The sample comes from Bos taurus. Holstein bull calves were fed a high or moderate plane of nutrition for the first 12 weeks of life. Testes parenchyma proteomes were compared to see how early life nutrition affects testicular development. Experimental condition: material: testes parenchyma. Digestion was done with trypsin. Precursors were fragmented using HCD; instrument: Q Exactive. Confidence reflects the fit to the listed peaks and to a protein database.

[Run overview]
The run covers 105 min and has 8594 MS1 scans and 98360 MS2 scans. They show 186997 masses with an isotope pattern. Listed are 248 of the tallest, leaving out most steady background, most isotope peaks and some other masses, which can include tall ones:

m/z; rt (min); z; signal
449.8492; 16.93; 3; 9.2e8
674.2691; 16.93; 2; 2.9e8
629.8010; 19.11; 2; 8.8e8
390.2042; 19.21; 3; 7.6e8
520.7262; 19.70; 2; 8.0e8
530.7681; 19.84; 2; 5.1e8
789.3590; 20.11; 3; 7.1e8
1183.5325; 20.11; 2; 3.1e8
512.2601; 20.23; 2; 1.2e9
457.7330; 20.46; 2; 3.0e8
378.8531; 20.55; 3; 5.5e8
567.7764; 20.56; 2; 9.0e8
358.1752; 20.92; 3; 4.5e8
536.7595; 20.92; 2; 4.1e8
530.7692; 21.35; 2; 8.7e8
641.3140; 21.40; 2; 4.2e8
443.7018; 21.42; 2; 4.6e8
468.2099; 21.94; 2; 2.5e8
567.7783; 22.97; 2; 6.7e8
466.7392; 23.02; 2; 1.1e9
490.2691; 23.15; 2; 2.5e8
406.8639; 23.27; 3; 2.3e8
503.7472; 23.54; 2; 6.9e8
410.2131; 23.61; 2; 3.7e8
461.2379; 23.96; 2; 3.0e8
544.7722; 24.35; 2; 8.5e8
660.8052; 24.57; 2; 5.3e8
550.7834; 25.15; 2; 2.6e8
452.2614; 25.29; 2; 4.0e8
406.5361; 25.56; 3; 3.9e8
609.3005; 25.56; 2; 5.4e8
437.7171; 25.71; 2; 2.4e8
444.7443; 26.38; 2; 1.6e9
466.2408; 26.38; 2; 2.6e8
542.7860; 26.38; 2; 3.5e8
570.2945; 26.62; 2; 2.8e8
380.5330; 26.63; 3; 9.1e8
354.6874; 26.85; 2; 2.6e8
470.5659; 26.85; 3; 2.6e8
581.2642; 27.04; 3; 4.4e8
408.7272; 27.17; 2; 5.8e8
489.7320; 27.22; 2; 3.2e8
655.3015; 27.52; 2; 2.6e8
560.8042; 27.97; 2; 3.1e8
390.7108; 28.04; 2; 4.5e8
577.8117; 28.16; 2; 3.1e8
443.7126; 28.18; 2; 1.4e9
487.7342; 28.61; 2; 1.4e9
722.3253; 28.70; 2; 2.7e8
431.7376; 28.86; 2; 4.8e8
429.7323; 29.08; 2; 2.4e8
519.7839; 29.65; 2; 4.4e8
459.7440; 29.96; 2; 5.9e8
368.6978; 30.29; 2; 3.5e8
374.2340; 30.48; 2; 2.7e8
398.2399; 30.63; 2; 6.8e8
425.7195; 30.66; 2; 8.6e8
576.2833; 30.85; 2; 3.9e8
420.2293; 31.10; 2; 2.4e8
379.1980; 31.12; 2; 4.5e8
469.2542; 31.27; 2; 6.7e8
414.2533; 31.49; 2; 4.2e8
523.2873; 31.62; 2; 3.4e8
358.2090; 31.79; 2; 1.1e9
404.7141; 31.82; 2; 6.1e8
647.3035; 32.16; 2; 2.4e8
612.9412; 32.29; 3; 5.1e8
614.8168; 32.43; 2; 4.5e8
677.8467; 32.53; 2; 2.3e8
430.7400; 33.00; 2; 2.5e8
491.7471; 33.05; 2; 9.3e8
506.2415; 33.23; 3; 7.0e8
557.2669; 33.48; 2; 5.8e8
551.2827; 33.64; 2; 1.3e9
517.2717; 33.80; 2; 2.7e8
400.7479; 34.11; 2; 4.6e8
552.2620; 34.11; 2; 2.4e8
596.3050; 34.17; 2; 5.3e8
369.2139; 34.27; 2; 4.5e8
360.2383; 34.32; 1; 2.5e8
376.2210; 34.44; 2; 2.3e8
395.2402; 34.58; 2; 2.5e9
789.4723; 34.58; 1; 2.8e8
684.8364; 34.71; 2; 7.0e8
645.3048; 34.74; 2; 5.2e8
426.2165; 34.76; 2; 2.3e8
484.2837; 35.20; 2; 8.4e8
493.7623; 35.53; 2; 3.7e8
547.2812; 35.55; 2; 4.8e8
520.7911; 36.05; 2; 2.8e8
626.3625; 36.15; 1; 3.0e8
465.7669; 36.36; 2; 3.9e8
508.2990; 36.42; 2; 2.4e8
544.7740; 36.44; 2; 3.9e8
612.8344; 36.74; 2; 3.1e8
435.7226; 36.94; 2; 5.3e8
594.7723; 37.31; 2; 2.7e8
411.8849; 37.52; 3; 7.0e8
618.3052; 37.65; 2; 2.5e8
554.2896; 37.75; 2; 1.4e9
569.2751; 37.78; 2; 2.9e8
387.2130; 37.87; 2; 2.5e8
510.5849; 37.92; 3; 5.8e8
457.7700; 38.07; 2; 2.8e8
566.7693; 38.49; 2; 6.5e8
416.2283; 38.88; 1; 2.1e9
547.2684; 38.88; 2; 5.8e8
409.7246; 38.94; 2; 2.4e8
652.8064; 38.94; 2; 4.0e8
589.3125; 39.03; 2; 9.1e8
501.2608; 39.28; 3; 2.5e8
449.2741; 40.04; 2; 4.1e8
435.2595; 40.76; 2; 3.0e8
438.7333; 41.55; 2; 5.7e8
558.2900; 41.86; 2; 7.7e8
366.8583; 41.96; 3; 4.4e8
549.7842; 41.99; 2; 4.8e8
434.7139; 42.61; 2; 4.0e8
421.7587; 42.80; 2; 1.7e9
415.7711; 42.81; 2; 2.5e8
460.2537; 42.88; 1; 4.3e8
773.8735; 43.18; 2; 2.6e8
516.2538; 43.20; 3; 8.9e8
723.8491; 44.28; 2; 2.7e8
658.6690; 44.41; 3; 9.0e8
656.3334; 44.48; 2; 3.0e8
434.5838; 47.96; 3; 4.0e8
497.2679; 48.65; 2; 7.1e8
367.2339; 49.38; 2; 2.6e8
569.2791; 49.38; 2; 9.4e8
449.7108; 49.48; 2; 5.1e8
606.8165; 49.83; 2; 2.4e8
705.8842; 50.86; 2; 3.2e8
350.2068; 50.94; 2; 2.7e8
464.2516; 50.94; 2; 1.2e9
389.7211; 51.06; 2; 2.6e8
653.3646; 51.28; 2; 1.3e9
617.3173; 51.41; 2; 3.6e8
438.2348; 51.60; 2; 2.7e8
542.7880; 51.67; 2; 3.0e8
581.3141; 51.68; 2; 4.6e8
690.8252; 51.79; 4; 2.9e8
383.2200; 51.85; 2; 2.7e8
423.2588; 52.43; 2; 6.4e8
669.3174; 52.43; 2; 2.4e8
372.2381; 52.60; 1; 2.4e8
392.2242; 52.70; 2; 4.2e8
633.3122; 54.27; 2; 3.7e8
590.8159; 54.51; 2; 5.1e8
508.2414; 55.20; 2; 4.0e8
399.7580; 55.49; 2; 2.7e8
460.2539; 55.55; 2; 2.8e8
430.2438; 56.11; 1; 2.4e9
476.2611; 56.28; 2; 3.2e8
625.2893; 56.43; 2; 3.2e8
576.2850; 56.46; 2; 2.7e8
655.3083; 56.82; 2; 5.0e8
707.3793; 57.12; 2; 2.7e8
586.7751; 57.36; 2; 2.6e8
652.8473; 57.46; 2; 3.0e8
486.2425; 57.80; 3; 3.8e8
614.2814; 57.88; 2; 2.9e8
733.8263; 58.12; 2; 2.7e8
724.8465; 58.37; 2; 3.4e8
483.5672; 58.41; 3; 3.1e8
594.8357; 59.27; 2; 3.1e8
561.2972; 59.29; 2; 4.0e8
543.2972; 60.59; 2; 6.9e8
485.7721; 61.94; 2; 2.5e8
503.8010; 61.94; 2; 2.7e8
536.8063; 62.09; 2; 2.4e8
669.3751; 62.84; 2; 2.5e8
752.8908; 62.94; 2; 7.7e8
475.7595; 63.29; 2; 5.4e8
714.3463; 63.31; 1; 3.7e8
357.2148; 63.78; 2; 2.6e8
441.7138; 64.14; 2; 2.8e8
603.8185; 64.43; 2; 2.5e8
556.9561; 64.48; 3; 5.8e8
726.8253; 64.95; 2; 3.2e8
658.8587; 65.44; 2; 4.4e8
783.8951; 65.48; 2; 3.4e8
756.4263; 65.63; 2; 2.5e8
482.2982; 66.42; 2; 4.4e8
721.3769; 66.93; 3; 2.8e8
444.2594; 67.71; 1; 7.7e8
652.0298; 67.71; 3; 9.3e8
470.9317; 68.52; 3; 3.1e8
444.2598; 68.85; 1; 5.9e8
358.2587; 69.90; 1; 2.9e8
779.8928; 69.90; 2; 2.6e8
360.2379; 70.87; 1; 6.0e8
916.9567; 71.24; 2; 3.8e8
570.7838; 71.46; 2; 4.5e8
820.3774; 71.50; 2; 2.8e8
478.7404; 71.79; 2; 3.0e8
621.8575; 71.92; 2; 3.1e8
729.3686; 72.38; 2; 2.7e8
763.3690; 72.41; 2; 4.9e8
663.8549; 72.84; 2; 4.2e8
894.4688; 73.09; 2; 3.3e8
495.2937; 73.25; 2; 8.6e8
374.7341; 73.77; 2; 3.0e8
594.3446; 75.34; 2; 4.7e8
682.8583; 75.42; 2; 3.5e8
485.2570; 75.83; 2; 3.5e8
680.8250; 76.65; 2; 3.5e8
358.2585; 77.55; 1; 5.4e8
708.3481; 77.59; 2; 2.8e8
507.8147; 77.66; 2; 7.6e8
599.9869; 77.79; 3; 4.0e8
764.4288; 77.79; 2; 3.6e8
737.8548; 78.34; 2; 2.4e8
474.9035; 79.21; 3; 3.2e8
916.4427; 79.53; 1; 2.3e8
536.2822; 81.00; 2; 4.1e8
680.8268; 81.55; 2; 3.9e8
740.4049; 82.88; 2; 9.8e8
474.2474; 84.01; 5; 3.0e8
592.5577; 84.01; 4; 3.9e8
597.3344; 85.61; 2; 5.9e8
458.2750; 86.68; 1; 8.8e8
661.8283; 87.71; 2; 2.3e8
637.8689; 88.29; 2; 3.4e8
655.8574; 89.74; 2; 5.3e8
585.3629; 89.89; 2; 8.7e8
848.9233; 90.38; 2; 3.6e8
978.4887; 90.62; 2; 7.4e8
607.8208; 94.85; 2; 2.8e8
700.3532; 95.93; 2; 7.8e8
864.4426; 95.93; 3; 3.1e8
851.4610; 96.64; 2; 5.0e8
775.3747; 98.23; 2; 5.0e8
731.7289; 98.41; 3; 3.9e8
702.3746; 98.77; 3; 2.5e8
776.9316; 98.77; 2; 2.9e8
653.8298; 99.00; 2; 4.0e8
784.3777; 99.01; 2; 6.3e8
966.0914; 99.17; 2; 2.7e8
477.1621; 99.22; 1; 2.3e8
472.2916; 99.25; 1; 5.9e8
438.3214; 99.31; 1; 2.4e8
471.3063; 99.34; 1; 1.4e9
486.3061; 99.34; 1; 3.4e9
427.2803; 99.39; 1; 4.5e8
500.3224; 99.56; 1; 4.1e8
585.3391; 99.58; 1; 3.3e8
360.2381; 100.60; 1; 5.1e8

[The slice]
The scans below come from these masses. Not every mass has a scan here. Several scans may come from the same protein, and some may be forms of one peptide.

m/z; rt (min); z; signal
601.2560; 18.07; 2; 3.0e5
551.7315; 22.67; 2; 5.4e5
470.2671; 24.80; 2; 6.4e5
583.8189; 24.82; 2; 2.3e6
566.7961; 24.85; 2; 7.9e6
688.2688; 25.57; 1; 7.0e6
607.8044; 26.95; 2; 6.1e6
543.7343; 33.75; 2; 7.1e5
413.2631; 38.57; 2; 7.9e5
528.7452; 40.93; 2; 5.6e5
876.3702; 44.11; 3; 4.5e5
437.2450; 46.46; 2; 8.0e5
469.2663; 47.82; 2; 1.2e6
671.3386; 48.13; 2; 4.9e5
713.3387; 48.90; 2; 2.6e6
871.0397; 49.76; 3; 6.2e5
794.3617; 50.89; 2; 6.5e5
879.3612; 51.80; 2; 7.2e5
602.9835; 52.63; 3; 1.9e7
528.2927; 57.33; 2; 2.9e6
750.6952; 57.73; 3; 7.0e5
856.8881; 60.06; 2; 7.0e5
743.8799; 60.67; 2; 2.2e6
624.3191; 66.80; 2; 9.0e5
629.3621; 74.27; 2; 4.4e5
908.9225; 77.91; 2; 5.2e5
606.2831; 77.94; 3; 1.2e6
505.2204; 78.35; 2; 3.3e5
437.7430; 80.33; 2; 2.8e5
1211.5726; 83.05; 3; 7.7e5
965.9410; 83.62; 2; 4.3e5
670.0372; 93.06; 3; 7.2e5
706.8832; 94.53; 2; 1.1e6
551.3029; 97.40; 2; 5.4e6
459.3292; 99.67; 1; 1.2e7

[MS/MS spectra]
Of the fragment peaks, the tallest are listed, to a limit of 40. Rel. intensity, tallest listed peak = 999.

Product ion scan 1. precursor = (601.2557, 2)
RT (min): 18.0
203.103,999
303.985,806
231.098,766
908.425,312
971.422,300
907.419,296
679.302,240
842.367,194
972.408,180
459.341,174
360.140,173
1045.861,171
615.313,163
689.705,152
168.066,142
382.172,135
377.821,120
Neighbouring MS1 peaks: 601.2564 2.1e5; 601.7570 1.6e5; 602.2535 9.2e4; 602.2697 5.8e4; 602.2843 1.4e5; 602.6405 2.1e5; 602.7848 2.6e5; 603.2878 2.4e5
Ions assigned: [(679.302, "y6"), (842.367, "y7 +Y"), (971.422, "y8 +E"), (231.098, "b2 +TE"), (360.140, "b3 +E"), (615.313, "y6-64"), (907.419, "y8-64"), (203.103, "a2"), (908.425, "y8-64+i")]
Proposed sequence: TEEYDAQAM(ox)K
Match confidence: probable
Competing matches: none in contention
Protein: Lipid scramblase CLPTM1L (CLPTM1L, A2VE61)

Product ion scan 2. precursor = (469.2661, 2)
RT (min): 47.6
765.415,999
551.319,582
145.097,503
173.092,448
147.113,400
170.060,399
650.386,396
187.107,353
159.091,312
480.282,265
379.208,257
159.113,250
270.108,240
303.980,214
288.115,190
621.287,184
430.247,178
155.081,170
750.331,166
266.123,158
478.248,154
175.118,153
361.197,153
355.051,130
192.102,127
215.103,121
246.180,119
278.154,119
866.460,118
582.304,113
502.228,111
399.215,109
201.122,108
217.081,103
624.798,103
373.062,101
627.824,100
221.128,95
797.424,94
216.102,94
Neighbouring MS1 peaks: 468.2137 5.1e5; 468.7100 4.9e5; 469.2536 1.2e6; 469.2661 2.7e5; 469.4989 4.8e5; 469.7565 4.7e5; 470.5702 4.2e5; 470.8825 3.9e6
Ions assigned: [(147.113, "y1 +K"), (430.247, "y3 +PW"), (187.107, "b2 +SV"), (159.113, "a2"), (159.091, "Imm-W")]
Proposed sequence: SVAHLPWK
Match confidence: probable
Competing matches: none in contention
Protein: Lipid scramblase CLPTM1L (CLPTM1L, A2VE61)

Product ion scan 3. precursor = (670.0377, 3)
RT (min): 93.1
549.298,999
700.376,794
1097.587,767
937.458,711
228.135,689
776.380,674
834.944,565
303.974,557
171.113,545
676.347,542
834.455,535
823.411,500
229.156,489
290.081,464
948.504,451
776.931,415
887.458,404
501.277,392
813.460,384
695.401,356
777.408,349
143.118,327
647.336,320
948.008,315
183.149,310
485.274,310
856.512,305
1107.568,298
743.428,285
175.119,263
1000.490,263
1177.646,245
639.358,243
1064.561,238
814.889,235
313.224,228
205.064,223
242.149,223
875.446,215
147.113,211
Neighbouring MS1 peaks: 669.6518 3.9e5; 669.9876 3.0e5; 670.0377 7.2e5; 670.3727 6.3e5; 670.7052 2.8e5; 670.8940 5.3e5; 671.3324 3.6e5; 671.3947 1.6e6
Ions assigned: [(175.119, "y1 +R"), (501.277, "y5"), (700.376, "y8 +GAA"), (813.460, "y9 +L"), (1064.561, "y11 +NH"), (1177.646, "y12 +L"), (695.401, "y14^2 +LV"), (776.931, "y15^2 +Y"), (834.455, "y16^2 +D"), (948.008, "y19^2 +GGL"), (171.113, "b2 +LG"), (228.135, "b3 +G"), (143.118, "a2"), (242.149, "LGA internal"), (948.504, "y19^2+i")]
Proposed sequence: LGGLDYLVLNHLGAAPAGTR
Match confidence: secure
Competing matches: none in contention
Protein: Hydroxysteroid 11-beta-dehydrogenase 1-like protein (HSD11B1L, Q6Q7D1)

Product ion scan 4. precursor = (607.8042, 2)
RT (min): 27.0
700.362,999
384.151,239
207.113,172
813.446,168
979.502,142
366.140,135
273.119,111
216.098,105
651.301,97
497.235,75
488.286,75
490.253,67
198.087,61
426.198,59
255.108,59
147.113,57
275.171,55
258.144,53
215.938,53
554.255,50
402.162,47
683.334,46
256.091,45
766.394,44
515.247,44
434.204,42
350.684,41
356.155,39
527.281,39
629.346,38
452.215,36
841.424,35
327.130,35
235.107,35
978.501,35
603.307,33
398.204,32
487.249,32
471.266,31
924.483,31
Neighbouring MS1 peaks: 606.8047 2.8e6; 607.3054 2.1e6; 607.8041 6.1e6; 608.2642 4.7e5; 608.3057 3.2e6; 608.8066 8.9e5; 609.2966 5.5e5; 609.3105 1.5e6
Ions assigned: [(147.113, "y1 +K"), (275.171, "y2 +Q"), (488.286, "y4 +NV"), (603.307, "y5 +D"), (700.362, "y6 +P"), (350.684, "y6^2"), (813.446, "y7 +L"), (402.162, "b4"), (515.247, "b5 +L"), (258.144, "y2-17"), (683.334, "y6-17"), (924.483, "y8-17"), (256.091, "b3-18"), (384.151, "b4-18"), (497.235, "b5-18"), (487.249, "a5"), (198.087, "SQ-18 internal"), (216.098, "SQ internal"), (255.108, "GSQ-18 internal"), (273.119, "GSQ internal"), (327.130, "PDN internal"), (426.198, "PDNV internal"), (554.255, "PDNVQ internal")]
Proposed sequence: EGSQLPDNVQK
Match confidence: secure
Competing matches: none in contention
Protein: Oxidation resistance protein 1 (NCOA7, F1MP72)

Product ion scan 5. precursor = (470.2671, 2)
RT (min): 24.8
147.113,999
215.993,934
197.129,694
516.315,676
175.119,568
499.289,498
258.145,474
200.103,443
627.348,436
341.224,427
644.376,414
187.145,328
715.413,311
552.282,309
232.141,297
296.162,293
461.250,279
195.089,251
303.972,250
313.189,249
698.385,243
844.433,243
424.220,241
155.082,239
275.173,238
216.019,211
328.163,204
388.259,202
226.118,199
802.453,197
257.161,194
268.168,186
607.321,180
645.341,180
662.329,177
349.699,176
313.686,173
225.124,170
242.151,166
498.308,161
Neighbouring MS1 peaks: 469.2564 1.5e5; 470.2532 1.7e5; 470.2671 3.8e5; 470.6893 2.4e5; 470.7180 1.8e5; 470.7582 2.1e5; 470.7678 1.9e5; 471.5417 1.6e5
Ions assigned: [(147.113, "y1 +K"), (275.173, "y2 +Q"), (388.259, "y3 +I"), (516.315, "y4 +Q"), (424.220, "b4"), (552.282, "b5 +Q"), (257.161, "y2-18"), (258.145, "y2-17"), (498.308, "y4-18"), (499.289, "y4-17"), (155.082, "a2"), (313.189, "AQL internal")]
Proposed sequence: (pyro)-QAQLQIQK
Match confidence: favoured
Competing matches: none in contention

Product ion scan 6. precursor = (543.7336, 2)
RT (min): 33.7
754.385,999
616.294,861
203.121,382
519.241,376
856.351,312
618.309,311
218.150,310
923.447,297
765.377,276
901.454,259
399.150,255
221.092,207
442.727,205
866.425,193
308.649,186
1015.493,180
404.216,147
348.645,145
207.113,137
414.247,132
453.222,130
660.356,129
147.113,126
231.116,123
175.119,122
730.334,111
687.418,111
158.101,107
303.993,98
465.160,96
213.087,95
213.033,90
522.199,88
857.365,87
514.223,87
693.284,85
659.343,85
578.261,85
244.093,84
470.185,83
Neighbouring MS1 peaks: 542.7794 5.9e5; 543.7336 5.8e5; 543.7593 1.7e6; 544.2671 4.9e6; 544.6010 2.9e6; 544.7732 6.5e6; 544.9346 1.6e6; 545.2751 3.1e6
Ions assigned: [(147.113, "y1 +K"), (578.261, "y5"), (693.284, "y6 +D"), (856.351, "y7 +Y"), (231.116, "b2 +MV"), (203.121, "a2")]
Proposed sequence: MVYDMENGK
Match confidence: probable
Competing matches: none in contention
Protein: Nicastrin (NCSTN, A0A3Q1MDC6)
Apparently also in the isolation window: GTVRPAGDFNPDADAK [z=3] - y2 218.150, y4 404.216, b4 414.247, y5 519.241, y6 616.294, y7 730.334, b8 754.385, b9 901.454, b10 1015.493

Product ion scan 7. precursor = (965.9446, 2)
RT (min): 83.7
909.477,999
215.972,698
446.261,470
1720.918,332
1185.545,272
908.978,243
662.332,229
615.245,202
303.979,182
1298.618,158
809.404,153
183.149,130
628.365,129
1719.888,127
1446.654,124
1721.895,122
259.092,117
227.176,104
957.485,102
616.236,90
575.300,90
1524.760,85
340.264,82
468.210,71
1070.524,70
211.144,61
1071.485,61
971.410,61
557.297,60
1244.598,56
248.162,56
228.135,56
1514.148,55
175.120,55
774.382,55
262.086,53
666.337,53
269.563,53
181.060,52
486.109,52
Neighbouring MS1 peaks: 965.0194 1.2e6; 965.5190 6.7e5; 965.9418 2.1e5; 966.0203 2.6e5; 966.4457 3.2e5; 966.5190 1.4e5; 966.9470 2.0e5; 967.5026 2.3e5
Ions assigned: [(248.162, "y2 +TK"), (446.261, "y4 +PT"), (575.300, "y5 +E"), (662.332, "y6 +S"), (809.404, "y7 +F"), (1070.524, "y9 +NF"), (1185.545, "y10 +D"), (1298.618, "y11 +I"), (259.092, "b2 +EE"), (557.297, "y5-18"), (468.210, "b4-18"), (615.245, "b5-18"), (616.236, "b5-17")]
Proposed sequence: EELNM(ox)IDNFFSEPTTK
Match confidence: secure
Competing matches: none in contention
Protein: Oxidation resistance protein 1 (NCOA7, F1MP72)

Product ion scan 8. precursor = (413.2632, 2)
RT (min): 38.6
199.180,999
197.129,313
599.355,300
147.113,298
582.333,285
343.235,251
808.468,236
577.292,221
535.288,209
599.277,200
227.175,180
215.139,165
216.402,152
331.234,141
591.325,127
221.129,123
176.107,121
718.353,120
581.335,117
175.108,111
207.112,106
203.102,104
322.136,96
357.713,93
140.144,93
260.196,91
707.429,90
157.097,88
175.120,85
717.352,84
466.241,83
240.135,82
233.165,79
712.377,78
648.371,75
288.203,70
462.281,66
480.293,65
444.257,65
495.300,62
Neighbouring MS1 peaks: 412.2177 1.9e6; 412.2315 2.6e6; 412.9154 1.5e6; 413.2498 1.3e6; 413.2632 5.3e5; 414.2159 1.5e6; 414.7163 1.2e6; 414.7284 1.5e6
Ions assigned: [(147.113, "y1 +K"), (260.196, "y2 +L"), (599.355, "y6"), (227.175, "b2 +LI"), (582.333, "y6-17"), (199.180, "a2")]
Proposed sequence: LIANPGLK
Match confidence: probable
Competing matches: none in contention
Protein: VWFA and cache domain-containing protein 1 (CACHD1, F1N4N7)

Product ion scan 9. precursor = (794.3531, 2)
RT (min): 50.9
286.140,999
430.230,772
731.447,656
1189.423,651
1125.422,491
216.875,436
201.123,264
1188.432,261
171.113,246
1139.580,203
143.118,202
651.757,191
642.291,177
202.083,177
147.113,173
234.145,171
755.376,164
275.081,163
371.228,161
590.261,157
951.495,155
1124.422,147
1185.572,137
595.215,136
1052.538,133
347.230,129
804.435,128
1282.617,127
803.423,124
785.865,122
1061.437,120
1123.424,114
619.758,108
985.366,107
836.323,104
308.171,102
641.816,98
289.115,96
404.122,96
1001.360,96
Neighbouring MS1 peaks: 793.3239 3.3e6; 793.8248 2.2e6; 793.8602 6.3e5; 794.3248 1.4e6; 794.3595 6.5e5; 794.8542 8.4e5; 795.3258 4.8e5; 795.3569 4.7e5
Ions assigned: [(147.113, "y1 +K"), (234.145, "y2 +S"), (347.230, "y3 +L"), (951.495, "y8"), (1052.538, "y9 +T"), (1139.580, "y10 +S"), (202.083, "b2 +SN"), (289.115, "b3 +S")]
Proposed sequence: SNSC(cam)STFNN(deam)DILSK
Match confidence: uncertain
Competing matches: SNSC(cam)STFN(deam)NDILSK - outside chance
The peaks do not settle the modification site.
Protein: Oxidation resistance protein 1 (NCOA7, F1MP72), if the peptide is right

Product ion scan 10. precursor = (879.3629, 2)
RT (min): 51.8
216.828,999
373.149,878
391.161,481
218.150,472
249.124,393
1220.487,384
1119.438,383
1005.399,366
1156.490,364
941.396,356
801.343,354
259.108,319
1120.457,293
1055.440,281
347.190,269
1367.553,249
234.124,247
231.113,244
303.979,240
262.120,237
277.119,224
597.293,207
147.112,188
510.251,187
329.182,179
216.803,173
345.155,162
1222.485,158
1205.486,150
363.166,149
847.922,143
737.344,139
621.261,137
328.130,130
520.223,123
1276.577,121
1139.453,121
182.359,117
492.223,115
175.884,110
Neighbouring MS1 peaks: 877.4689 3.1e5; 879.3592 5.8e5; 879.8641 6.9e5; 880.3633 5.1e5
Ions assigned: [(147.112, "y1 +K"), (218.150, "y2 +A"), (347.190, "y3 +E"), (510.251, "y4 +Y"), (597.293, "y5 +S"), (801.343, "y7 +GM(ox)"), (1005.399, "y9 +GM(ox)"), (1119.438, "y10 +N"), (1220.487, "y11 +T"), (1367.553, "y12 +F"), (277.119, "b2 +EF"), (391.161, "b3 +N"), (329.182, "y3-18"), (737.344, "y7-64"), (941.396, "y9-64"), (1055.440, "y10-64"), (1156.490, "y11-64"), (259.108, "b2-18"), (373.149, "b3-18"), (520.223, "b4-18"), (621.261, "b5-18"), (249.124, "a2"), (363.166, "a3"), (234.124, "FN-28 internal"), (262.120, "FN internal")]
Proposed sequence: EFNFTNGM(ox)GM(ox)SYEAK
Match confidence: secure
Competing matches: none in contention
Protein: Trans-1,2-dihydrobenzene-1,2-diol dehydrogenase (DHDH, Q148L6)

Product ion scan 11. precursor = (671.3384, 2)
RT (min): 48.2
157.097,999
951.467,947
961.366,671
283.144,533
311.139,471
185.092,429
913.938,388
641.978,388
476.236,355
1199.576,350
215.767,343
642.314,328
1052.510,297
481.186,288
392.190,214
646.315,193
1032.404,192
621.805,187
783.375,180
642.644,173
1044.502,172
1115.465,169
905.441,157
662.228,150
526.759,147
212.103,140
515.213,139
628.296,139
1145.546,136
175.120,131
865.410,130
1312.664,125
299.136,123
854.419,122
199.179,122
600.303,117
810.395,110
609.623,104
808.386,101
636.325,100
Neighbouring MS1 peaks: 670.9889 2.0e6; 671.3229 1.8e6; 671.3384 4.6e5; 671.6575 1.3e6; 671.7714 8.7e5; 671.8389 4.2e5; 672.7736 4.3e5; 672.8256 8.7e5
Ions assigned: [(636.325, "y6"), (810.395, "y8 +SS"), (1044.502, "y10 +SF"), (1145.546, "y11 +T"), (621.805, "y12^2 +P")]
Proposed sequence: VPTSFSSPYSAAK
Match confidence: probable
Competing matches: none in contention
Protein: Hydroxysteroid 11-beta-dehydrogenase 1-like protein (HSD11B1L, Q6Q7D1)
Apparently also in the isolation window: SPPNSSEIFTPAHEENVR [z=3] - y1 175.120, b2 185.092, y5 646.315, y6 783.375, y8 951.467, y9 1052.510, y10 1199.576, y11 1312.664

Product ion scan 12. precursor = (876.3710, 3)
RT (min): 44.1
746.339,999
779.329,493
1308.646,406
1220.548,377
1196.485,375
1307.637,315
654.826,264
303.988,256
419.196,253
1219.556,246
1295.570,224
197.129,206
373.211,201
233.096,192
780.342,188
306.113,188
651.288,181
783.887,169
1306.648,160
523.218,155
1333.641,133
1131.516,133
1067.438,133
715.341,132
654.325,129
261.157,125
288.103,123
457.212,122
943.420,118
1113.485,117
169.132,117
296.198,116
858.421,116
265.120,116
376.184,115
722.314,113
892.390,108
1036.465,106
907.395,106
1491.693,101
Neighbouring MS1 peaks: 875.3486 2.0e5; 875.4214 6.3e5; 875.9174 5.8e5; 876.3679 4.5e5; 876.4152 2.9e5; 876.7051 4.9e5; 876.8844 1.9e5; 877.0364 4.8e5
Ions assigned: [(261.157, "y2 +NK"), (376.184, "y3 +D"), (523.218, "y4 +M(ox)"), (651.288, "y5 +Q"), (722.314, "y6 +A"), (779.329, "y7 +G"), (907.395, "y8 +Q"), (1067.438, "y9 +C(cam)"), (943.420, "b8"), (1131.516, "b10 +ST"), (715.341, "y7-64"), (1113.485, "b10-18"), (265.120, "a2")]
Proposed sequence: EYPHSSLESTLDNSC(cam)QGAQM(ox)DNK
Match confidence: probable
Competing matches: none in contention
Protein: Oxidation resistance protein 1 (NCOA7, F1MP72)
Apparently also in the isolation window: SSMLIAQQTDTSDPEK [z=2] - b3 306.113, y3 373.211, b4 419.196, y8 892.390, y11 1219.556

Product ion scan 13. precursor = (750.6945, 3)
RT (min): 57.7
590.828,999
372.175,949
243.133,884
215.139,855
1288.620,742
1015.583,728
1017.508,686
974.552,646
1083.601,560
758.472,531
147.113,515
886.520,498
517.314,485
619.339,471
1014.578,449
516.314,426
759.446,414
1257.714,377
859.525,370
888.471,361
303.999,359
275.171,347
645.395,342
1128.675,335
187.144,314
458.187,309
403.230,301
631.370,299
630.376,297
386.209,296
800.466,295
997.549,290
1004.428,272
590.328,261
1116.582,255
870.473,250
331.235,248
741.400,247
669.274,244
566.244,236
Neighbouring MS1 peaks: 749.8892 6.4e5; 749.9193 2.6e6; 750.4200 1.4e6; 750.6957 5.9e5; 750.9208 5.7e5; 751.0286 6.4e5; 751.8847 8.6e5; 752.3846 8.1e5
Ions assigned: [(147.113, "y1 +K"), (331.235, "y3 +AL"), (645.395, "y6 +NSI"), (758.472, "y7 +L"), (859.525, "y8 +T"), (974.552, "y9 +D"), (669.274, "b6"), (1004.428, "b9 +YTA"), (458.187, "b8-18^2")]
Proposed sequence: PHGTM(ox)EYTAGSQDTLNSIALK
Match confidence: favoured
Competing matches: P(ox)HGTMEYTAGSQDTLNSIALK - outside chance
The peaks do not settle the modification site.
Protein: Oxidation resistance protein 1 (NCOA7, F1MP72)

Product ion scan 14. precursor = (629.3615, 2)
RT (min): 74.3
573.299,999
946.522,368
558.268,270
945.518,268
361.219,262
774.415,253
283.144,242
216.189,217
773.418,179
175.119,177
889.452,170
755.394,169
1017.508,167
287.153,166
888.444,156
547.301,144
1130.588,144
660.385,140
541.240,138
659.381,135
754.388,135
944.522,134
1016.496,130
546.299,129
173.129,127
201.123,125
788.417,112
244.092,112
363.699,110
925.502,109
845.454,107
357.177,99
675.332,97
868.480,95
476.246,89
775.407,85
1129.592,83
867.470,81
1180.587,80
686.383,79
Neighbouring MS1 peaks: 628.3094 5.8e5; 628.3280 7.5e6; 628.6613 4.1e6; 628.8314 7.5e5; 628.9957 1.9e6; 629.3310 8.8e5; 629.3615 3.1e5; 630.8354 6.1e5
Ions assigned: [(175.119, "y1 +R"), (774.415, "y8"), (845.454, "y9 +A"), (944.522, "y10 +V"), (201.123, "b2 +SL"), (173.129, "a2")]
Proposed sequence: SLIVAGLGDGSIR
Match confidence: probable
Competing matches: none in contention
Protein: Regulatory associated protein of MTOR complex 1 (RPTOR, F1MG06)

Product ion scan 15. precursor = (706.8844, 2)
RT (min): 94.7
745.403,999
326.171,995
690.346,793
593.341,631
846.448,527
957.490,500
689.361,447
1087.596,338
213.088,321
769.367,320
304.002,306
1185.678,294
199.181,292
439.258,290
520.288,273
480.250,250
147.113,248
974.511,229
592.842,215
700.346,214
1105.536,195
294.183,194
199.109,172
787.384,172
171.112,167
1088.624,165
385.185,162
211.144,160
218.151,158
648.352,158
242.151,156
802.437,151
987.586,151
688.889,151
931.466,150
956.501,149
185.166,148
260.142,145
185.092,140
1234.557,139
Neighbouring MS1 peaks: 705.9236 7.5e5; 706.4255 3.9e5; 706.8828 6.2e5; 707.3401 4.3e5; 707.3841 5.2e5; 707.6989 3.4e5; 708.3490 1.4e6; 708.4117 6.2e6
Ions assigned: [(147.113, "y1 +K"), (294.183, "y2 +F"), (648.352, "y5 +PAW"), (745.403, "y6 +P"), (846.448, "y7 +T"), (974.511, "y8 +Q"), (1087.596, "y9 +L"), (213.088, "b2 +DP"), (326.171, "b3 +L"), (439.258, "b4 +L"), (956.501, "y8-18"), (957.490, "y8-17"), (185.092, "a2"), (171.112, "TP-28 internal"), (199.109, "TP internal"), (211.144, "PL internal"), (242.151, "LQ internal")]
Proposed sequence: DPLLQTPPAWFK
Match confidence: secure
Competing matches: none in contention
Protein: Sigma intracellular receptor 2 (TMEM97, Q3MHW7)

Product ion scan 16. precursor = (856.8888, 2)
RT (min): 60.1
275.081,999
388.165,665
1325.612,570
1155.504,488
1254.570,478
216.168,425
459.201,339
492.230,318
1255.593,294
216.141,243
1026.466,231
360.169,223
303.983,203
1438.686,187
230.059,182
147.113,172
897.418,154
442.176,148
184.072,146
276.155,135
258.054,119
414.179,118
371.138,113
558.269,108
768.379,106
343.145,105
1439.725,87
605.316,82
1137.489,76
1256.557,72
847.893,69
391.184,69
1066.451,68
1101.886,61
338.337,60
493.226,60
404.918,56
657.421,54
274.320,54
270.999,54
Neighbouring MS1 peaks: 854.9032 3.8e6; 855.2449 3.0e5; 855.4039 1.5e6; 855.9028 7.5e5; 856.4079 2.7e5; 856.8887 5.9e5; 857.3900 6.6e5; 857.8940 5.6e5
Ions assigned: [(147.113, "y1 +K"), (276.155, "y2 +E"), (391.184, "y3 +D"), (492.230, "y4 +T"), (605.316, "y5 +I"), (768.379, "y6 +Y"), (897.418, "y7 +E"), (1026.466, "y8 +E"), (1155.504, "y9 +E"), (1254.570, "y10 +V"), (1325.612, "y11 +A"), (1438.686, "y12 +I"), (275.081, "b2 +C(cam)N"), (388.165, "b3 +I"), (459.201, "b4 +A"), (558.269, "b5 +V"), (1137.489, "y9-18"), (258.054, "b2-17"), (371.138, "b3-17"), (442.176, "b4-17"), (360.169, "a3"), (847.893, "precursor-18^2"), (493.226, "YITD internal")]
Proposed sequence: C(cam)NIAVEEEYITDEK
Match confidence: secure
Competing matches: none in contention
Protein: Oxidation resistance protein 1 (NCOA7, F1MP72)

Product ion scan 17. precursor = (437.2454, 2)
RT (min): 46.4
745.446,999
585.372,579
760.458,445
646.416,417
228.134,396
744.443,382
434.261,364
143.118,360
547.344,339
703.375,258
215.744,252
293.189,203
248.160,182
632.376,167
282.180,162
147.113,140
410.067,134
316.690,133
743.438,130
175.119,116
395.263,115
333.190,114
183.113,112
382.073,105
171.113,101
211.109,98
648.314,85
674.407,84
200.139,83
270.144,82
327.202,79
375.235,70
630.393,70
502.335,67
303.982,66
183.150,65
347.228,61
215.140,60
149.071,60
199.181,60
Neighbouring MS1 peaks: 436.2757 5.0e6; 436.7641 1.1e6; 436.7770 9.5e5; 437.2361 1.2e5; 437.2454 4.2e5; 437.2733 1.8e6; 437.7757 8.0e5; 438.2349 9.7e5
Ions assigned: [(147.113, "y1 +K"), (333.190, "y2 +W"), (703.375, "y5 +EQI"), (171.113, "b2 +AV"), (143.118, "a2")]
Proposed sequence: AVEQIWK
Match confidence: probable
Competing matches: none in contention
Protein: TBC1 domain family member 4 (TBC1D4, E1BPA1)
Apparently also in the isolation window: INVISVTK [z=2] - b2 228.134, y2 248.160, b3 327.202, y3 347.228, y4 434.261, y5 547.344, y6 646.416, y7 760.458

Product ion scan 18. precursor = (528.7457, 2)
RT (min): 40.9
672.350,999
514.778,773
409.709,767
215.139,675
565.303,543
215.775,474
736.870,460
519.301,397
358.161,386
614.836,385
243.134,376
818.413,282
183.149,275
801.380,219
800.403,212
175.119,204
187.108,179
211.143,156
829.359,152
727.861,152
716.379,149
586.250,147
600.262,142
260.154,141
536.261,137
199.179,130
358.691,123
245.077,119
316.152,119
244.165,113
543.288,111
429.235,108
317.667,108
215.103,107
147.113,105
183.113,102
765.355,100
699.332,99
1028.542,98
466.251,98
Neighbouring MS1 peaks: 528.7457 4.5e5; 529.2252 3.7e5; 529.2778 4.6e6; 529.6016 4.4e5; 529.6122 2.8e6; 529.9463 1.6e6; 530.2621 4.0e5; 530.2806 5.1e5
Ions assigned: [(147.113, "y1 +K"), (586.250, "y4 +YM(ox)E"), (829.359, "y6 +GW"), (765.355, "y6-64")]
Proposed sequence: LNGWYM(ox)EK
Match confidence: probable
Competing matches: none in contention
Protein: Proteasome adapter and scaffold protein ECM29 (ECPAS, A0A3Q1MHX1)
Apparently also in the isolation window: IEDVTPIPSDSTRR [z=3] - y1 175.119, b2 243.134, b3 358.161, y4 519.301, y7 818.413, y9 1028.542

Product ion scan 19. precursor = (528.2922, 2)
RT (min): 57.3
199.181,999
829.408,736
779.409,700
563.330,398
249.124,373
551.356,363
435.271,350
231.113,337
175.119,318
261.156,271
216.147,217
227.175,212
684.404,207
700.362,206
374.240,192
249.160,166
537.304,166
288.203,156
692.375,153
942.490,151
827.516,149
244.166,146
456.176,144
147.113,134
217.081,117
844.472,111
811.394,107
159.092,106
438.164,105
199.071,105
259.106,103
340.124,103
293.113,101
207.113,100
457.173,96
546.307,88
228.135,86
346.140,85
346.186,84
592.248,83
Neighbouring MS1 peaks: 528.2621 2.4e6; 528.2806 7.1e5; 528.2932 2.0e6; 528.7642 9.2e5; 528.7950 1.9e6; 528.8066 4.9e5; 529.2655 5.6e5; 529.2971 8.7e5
Ions assigned: [(147.113, "y1 +K"), (261.156, "y2 +N"), (374.240, "y3 +L"), (537.304, "y4 +Y"), (700.362, "y5 +Y"), (829.408, "y6 +E"), (942.490, "y7 +I"), (227.175, "b2 +LI"), (811.394, "y6-18"), (199.181, "a2"), (438.164, "EYY-18 internal"), (456.176, "EYY internal")]
Proposed sequence: LIEYYLNK
Match confidence: secure
Competing matches: none in contention
Protein: Oxidation resistance protein 1 (NCOA7, F1MP72)
Apparently also in the isolation window: EFSEQFIR [z=2] - y1 175.119, y2 288.203, y3 435.271, y4 563.330, y5 692.375, y6 779.409

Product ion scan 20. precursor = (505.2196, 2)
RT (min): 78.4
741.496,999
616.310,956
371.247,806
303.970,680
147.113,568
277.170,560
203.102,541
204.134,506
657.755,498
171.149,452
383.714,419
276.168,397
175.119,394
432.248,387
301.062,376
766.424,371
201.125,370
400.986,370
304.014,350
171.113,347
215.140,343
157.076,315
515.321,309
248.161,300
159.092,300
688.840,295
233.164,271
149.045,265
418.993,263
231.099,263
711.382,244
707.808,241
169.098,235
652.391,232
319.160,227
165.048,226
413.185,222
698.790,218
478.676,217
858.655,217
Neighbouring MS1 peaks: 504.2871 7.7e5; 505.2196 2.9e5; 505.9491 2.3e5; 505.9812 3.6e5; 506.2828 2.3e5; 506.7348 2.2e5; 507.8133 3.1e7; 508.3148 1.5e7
Ions assigned: no ion series assigned
Proposed sequence: no confident match

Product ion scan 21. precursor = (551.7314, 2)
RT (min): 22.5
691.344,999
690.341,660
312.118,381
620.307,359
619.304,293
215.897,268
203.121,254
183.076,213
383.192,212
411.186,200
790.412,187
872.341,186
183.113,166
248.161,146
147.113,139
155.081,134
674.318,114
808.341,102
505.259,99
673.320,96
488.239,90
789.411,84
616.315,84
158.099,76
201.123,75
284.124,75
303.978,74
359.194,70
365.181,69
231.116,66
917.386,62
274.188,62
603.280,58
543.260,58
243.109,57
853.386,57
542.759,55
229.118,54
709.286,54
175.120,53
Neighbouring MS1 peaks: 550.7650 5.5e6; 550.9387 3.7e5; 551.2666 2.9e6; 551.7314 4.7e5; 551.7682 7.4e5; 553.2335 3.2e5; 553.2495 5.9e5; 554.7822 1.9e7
Against scan 6, the neutral mass is about 16.00 Da heavier. The peaks in common include that scan's b2 and y1. Shifted by that mass: that scan's y6 to 709.286, y7 to 872.341.
Ions assigned: [(147.113, "y1 +K"), (709.286, "y6"), (872.341, "y7 +Y"), (231.116, "b2 +MV"), (808.341, "y7-64"), (203.121, "a2")]
Proposed sequence: MVYDM(ox)ENGK
Match confidence: probable
Competing matches: none in contention
Protein: Nicastrin (NCSTN, A0A3Q1MDC6)

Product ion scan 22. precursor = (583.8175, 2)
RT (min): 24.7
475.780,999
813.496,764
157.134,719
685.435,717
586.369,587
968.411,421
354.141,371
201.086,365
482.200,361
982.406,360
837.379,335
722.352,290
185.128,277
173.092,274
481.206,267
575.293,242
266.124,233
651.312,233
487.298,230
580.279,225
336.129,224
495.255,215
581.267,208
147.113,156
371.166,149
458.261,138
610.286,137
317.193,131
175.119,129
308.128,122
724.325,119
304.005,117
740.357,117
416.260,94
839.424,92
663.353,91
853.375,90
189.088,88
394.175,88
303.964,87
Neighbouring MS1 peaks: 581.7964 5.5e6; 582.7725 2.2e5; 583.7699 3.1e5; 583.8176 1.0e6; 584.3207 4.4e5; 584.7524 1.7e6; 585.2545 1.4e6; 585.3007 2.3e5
Ions assigned: [(175.119, "y1 +R"), (317.193, "y3 +AA"), (416.260, "y4 +V"), (487.298, "y5 +A"), (586.369, "y6 +V"), (685.435, "y7 +V"), (813.496, "y8 +Q"), (475.780, "y9^2 +H"), (354.141, "b3 +SEH"), (482.200, "b4 +Q"), (581.267, "b5 +V"), (336.129, "b3-18"), (189.088, "a2"), (266.124, "HQ internal")]
Proposed sequence: SEHQVVAVAAR
Match confidence: secure
Competing matches: none in contention
Protein: Trans-1,2-dihydrobenzene-1,2-diol dehydrogenase (DHDH, Q148L6)
Apparently also in the isolation window: AEMDAAVSSC(cam)K [z=2] - y1 147.113, b2 201.086, y3 394.175, y4 481.206, y5 580.279, y6 651.312, y7 722.352, y8 837.379, y9 968.411

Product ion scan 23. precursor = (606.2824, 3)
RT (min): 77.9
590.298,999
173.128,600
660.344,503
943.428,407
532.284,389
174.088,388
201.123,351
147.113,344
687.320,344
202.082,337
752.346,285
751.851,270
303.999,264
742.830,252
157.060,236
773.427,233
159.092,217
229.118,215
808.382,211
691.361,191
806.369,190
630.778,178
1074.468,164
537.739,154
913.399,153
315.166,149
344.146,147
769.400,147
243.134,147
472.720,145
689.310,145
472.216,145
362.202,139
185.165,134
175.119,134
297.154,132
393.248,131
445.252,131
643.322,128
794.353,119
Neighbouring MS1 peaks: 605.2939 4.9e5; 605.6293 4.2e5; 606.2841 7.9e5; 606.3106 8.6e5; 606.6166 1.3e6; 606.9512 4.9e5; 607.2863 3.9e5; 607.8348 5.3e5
Ions assigned: [(147.113, "y1 +K"), (362.202, "y3 +SQ"), (590.298, "y5 +PM"), (806.369, "y7 +TD"), (943.428, "y8 +H"), (472.216, "y8^2"), (1074.468, "y9 +M"), (537.739, "y9^2"), (630.778, "y10^2 +W"), (687.320, "y11^2 +L"), (808.382, "y13^2 +LE"), (202.082, "b2 +NS"), (315.166, "b3 +L"), (742.830, "y12-18^2"), (297.154, "b3-18"), (174.088, "a2"), (173.128, "SL-28 internal"), (201.123, "SL internal"), (243.134, "LE internal"), (159.092, "Imm-W"), (472.720, "y8^2+i")]
Proposed sequence: NSLELWMHTDPMSQK
Match confidence: secure
Competing matches: none in contention
Protein: Nicastrin (NCSTN, A0A3Q1MDC6)

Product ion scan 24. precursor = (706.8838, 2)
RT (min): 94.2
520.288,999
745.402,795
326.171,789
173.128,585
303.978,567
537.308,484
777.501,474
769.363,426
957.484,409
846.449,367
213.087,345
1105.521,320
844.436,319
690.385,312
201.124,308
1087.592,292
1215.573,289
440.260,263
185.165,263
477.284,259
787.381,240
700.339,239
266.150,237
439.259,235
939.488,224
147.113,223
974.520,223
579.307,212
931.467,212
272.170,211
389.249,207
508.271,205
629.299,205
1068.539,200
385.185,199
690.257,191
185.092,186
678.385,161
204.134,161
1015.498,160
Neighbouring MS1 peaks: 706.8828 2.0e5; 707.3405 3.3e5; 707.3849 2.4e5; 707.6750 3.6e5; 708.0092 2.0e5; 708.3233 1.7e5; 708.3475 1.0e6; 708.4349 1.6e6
The same precursor as scan 15. Recurring here: that scan's b2, b3, b4, y1, y6, y7 and y9.
Ions assigned: [(147.113, "y1 +K"), (745.402, "y6"), (846.449, "y7 +T"), (1087.592, "y9 +LQ"), (213.087, "b2 +DP"), (326.171, "b3 +L"), (439.259, "b4 +L"), (957.484, "y8-17"), (185.092, "a2"), (266.150, "PPA internal")]
Proposed sequence: DPLLQTPPAWFK
Match confidence: secure
Competing matches: none in contention
Protein: Sigma intracellular receptor 2 (TMEM97, Q3MHW7)

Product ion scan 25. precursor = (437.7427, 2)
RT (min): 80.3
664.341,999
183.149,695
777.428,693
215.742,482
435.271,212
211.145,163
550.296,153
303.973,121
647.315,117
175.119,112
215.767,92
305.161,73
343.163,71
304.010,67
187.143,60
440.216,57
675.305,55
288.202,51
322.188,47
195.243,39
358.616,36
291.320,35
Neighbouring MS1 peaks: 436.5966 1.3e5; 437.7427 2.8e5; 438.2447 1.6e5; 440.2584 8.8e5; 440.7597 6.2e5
Ions assigned: [(175.119, "y1 +R"), (322.188, "y2 +F"), (435.271, "y3 +I"), (550.296, "y4 +D"), (664.341, "y5 +N"), (777.428, "y6 +L"), (211.145, "b2 +PL"), (440.216, "b4 +ND"), (305.161, "y2-17"), (647.315, "y5-17"), (183.149, "a2"), (343.163, "LND internal")]
Proposed sequence: PLNDIFR
Match confidence: secure
Competing matches: none in contention
Protein: Lysosome-associated membrane glycoprotein 2 (LAMP2, G3MXJ5)

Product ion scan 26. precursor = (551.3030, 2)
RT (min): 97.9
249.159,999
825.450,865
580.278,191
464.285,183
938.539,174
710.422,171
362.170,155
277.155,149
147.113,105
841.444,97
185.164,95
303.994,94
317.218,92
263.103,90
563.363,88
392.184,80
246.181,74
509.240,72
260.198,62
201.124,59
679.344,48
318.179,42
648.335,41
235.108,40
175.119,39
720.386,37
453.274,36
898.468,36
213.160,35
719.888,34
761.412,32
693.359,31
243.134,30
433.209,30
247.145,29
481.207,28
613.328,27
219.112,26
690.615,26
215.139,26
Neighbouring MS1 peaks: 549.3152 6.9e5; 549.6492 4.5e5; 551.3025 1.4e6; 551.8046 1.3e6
Ions assigned: [(147.113, "y1 +K"), (246.181, "y2 +V"), (317.218, "y3 +A"), (464.285, "y4 +F"), (710.422, "y6 +FV"), (825.450, "y7 +D"), (938.539, "y8 +L"), (277.155, "b2 +YL"), (392.184, "b3 +D"), (249.159, "a2"), (219.112, "FA internal"), (235.108, "DF-28 internal"), (247.145, "FV internal"), (263.103, "DF internal"), (318.179, "VFA internal"), (362.170, "DFV internal"), (509.240, "DFVF internal")]
Proposed sequence: YLDFVFAVK
Match confidence: secure
Competing matches: none in contention
Protein: Lysosome-associated membrane glycoprotein 2 (LAMP2, G3MXJ5)

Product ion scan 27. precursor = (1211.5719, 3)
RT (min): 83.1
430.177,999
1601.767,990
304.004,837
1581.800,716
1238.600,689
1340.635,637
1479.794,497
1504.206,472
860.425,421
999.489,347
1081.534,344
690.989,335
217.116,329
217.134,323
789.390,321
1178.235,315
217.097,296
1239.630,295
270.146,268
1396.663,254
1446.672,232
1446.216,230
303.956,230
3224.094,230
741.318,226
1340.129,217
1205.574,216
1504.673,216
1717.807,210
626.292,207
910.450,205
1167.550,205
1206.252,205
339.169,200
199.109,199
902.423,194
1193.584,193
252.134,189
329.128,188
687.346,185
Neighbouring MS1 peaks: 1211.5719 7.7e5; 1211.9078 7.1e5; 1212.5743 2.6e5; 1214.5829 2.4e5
Ions assigned: [(687.346, "y7"), (902.423, "y9 +SQ"), (999.489, "y10 +P"), (1238.600, "y13 +PAA"), (1581.800, "y16 +PVF"), (910.450, "y18^2 +TH"), (1081.534, "y22^2"), (1167.550, "y24^2 +GD"), (1340.129, "y27^2 +SEE"), (1396.663, "y28^2 +L"), (1446.216, "y29^2 +V"), (1601.767, "y32^2 +PVD"), (199.109, "b2 +TP"), (270.146, "b3 +A"), (430.177, "b4 +C(cam)"), (626.292, "b6 +PV"), (741.318, "b7 +D"), (252.134, "b3-18"), (1205.574, "precursor-17^3"), (329.128, "PAC(cam) internal"), (339.169, "PGPS internal"), (1340.635, "y27^2+i")]
Proposed sequence: TPAC(cam)PVDVLSEEGDGVADTHPVFPAAPSQPGPSSSR via the M+1 peak
Match confidence: probable
Competing matches: none in contention
Protein: TBC1 domain family member 4 (TBC1D4, E1BPA1)

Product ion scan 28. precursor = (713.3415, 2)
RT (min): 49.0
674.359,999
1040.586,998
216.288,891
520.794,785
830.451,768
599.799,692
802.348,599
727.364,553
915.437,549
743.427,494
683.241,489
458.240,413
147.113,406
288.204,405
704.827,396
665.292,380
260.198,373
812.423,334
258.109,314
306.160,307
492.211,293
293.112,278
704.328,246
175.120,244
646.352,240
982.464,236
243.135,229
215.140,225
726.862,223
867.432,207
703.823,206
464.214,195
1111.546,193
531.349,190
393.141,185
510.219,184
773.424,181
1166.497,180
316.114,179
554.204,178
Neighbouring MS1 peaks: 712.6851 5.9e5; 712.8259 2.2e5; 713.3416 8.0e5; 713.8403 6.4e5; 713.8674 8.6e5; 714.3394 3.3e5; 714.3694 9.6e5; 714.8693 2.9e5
Ions assigned: [(147.113, "y1 +K"), (260.198, "y2 +I"), (531.349, "y5 +GTI"), (743.427, "y7 +PD"), (554.204, "b4"), (683.241, "b5 +E"), (1166.497, "b10"), (704.328, "precursor-18^2"), (704.827, "precursor-17^2")]
Proposed sequence: (ac)-MENHEPDGTIIK
Match confidence: probable
Competing matches: none in contention
Protein: Transmembrane protein 126A (TMEM126A, Q32L86)
Apparently also in the isolation window: AGEEPLGVGSVAAGGR [z=2] - y1 175.120, b3 258.109, y8 674.359, y9 773.424, y10 830.451, y12 1040.586

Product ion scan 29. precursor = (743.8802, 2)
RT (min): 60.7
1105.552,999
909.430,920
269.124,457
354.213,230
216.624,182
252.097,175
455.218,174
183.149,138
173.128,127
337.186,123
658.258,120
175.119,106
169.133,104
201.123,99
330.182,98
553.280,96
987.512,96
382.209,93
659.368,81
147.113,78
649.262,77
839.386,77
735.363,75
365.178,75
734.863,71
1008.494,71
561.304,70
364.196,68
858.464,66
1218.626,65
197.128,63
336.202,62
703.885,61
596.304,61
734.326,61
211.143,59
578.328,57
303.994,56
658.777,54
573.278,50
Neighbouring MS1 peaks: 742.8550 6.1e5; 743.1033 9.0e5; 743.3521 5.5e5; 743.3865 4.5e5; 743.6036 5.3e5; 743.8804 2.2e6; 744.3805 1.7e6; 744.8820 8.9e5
Ions assigned: [(147.113, "y1 +K"), (596.304, "y6"), (909.430, "y9 +PSE"), (455.218, "y9^2"), (1008.494, "y10 +V"), (1105.552, "y11 +P"), (553.280, "y11^2"), (1218.626, "y12 +L"), (269.124, "b3 +NGP"), (382.209, "b4 +L"), (578.328, "b6 +PV"), (252.097, "b3-17"), (364.196, "b4-18"), (365.178, "b4-17"), (561.304, "b6-17"), (354.213, "a4"), (735.363, "precursor-17^2"), (169.133, "PV-28 internal"), (183.149, "PL-28 internal"), (197.128, "PV internal"), (211.143, "PL internal")]
Proposed sequence: NGPLPVPSEGSGFTK
Match confidence: probable
Competing matches: none in contention
Protein: Proteasome adapter and scaffold protein ECM29 (ECPAS, A0A3Q1MHX1)

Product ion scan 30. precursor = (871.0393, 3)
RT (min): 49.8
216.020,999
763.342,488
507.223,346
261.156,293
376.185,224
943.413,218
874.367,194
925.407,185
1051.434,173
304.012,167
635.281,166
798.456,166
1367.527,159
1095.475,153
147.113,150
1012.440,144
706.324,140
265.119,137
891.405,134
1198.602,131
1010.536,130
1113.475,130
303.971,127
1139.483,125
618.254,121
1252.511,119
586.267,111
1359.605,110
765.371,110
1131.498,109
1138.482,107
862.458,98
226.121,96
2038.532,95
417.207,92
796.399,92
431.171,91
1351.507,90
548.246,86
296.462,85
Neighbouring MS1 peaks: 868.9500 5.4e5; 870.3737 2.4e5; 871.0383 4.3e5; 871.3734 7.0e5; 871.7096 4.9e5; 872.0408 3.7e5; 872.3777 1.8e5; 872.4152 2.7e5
Compared with scan 12, this peptide measures about 16.00 Da lighter. The peaks in common include that scan's b8, b10, y2 and y3. Shifted by that mass: scan 12's y4 to 507.223, y5 to 635.281, y6 to 706.324, y7 to 763.342, y8 to 891.405.
Ions assigned: [(147.113, "y1 +K"), (261.156, "y2 +N"), (376.185, "y3 +D"), (507.223, "y4 +M"), (635.281, "y5 +Q"), (706.324, "y6 +A"), (763.342, "y7 +G"), (891.405, "y8 +Q"), (1051.434, "y9 +C(cam)"), (1138.482, "y10 +S"), (1252.511, "y11 +N"), (1367.527, "y12 +D"), (943.413, "b8"), (1131.498, "b10 +ST"), (1359.605, "b12 +LD"), (618.254, "y5-17"), (874.367, "y8-17"), (925.407, "b8-18"), (1012.440, "b9-18"), (1113.475, "b10-18"), (265.119, "a2"), (1139.483, "y10+i")]
Proposed sequence: EYPHSSLESTLDNSC(cam)QGAQMDNK
Match confidence: secure
Competing matches: none in contention
Protein: Oxidation resistance protein 1 (NCOA7, F1MP72)

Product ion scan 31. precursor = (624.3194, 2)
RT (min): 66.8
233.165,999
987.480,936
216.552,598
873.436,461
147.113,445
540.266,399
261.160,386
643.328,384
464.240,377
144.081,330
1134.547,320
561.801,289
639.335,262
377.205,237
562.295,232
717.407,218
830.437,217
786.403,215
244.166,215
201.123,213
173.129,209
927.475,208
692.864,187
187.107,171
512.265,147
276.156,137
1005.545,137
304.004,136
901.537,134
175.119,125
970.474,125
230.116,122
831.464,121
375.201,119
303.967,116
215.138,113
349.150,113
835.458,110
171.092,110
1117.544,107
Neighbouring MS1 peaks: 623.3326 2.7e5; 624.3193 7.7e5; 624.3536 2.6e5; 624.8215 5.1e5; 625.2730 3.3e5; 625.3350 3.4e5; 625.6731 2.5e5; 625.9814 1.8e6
Ions assigned: [(147.113, "y1 +K"), (276.156, "y2 +E"), (377.205, "y3 +T"), (540.266, "y4 +Y"), (639.335, "y5 +V"), (786.403, "y6 +F"), (873.436, "y7 +S"), (987.480, "y8 +N"), (1134.547, "y9 +F"), (261.160, "b2 +IF"), (375.201, "b3 +N"), (233.165, "a2"), (349.150, "FNS internal")]
Proposed sequence: IFNSFVYTEK
Match confidence: secure
Competing matches: none in contention
Protein: VWFA and cache domain-containing protein 1 (CACHD1, F1N4N7)

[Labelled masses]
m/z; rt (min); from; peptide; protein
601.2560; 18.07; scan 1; TEEYDAQAM(ox)K; CLPTM1L
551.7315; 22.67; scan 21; MVYDM(ox)ENGK; NCSTN
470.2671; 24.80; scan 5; (pyro)-QAQLQIQK (uncertain); -
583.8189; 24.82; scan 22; SEHQVVAVAAR; DHDH
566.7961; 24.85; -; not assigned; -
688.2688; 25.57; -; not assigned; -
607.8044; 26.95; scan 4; EGSQLPDNVQK; NCOA7
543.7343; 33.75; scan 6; MVYDMENGK; NCSTN
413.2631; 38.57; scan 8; LIANPGLK; CACHD1
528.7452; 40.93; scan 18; LNGWYM(ox)EK; ECPAS
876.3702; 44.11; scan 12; EYPHSSLESTLDNSC(cam)QGAQM(ox)DNK; NCOA7
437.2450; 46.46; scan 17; AVEQIWK; TBC1D4
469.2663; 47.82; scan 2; SVAHLPWK; CLPTM1L
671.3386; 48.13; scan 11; VPTSFSSPYSAAK; HSD11B1L
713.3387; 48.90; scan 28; (ac)-MENHEPDGTIIK; TMEM126A
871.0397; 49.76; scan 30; EYPHSSLESTLDNSC(cam)QGAQMDNK; NCOA7
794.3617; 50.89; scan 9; SNSC(cam)STFNN(deam)DILSK (only a guess); NCOA7, if the peptide is right
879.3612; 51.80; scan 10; EFNFTNGM(ox)GM(ox)SYEAK; DHDH
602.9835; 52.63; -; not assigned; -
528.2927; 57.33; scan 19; LIEYYLNK; NCOA7
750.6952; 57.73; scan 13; PHGTM(ox)EYTAGSQDTLNSIALK (site uncertain); NCOA7
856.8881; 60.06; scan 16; C(cam)NIAVEEEYITDEK; NCOA7
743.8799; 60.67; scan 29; NGPLPVPSEGSGFTK; ECPAS
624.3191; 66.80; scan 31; IFNSFVYTEK; CACHD1
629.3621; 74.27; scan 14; SLIVAGLGDGSIR; RPTOR
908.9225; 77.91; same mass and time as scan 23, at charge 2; NSLELWMHTDPMSQK; NCSTN
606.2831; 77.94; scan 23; NSLELWMHTDPMSQK; NCSTN
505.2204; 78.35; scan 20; not assigned; -
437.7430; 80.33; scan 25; PLNDIFR; LAMP2
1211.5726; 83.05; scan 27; TPAC(cam)PVDVLSEEGDGVADTHPVFPAAPSQPGPSSSR via the M+1 peak; TBC1D4
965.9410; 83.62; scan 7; EELNM(ox)IDNFFSEPTTK; NCOA7
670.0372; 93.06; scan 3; LGGLDYLVLNHLGAAPAGTR; HSD11B1L
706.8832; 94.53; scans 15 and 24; DPLLQTPPAWFK; TMEM97
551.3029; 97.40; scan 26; YLDFVFAVK; LAMP2
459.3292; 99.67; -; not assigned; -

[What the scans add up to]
- Scans 1 and 2: 2 peptides of Lipid scramblase CLPTM1L (CLPTM1L, A2VE61). These scans cover residues 393-402 and 460-467 of its 538 residues.
- Scans 3 and 11: 2 peptides of Hydroxysteroid 11-beta-dehydrogenase 1-like protein (HSD11B1L, Q6Q7D1). These scans cover residues 105-124 and 170-182 of its 287 residues.
- Scans 4, 7, 12, 13, 16, 19 and 30: 6 peptides of Oxidation resistance protein 1 (NCOA7, F1MP72). These scans cover residues 55-68, 110-130, 519-526, 529-539, 601-623 and 727-742 of its 939 residues. Scan 9 may belong here too.
- Scans 6, 21 and 23: 2 peptides of Nicastrin (NCSTN, A0A3Q1MDC6). These scans cover residues 399-407 and 428-442 of its 765 residues.
- Scans 8 and 31: 2 peptides of VWFA and cache domain-containing protein 1 (CACHD1, F1N4N7). These scans cover residues 82-91 and 705-712 of its 1288 residues.
- Scans 10 and 22: 2 peptides of Trans-1,2-dihydrobenzene-1,2-diol dehydrogenase (DHDH, Q148L6). These scans cover residues 27-37 and 277-291 of its 335 residues.
- Scans 17 and 27: 2 peptides of TBC1 domain family member 4 (TBC1D4, E1BPA1). These scans cover residues 259-294 and 1262-1268 of its 1299 residues.
- Scans 18 and 29: 2 peptides of Proteasome adapter and scaffold protein ECM29 (ECPAS, A0A3Q1MHX1). These scans cover residues 838-852 and 1458-1465 of its 1860 residues.
- Scans 25 and 26: 2 peptides of Lysosome-associated membrane glycoprotein 2 (LAMP2, G3MXJ5). These scans cover residues 236-242 and 365-373 of its 494 residues.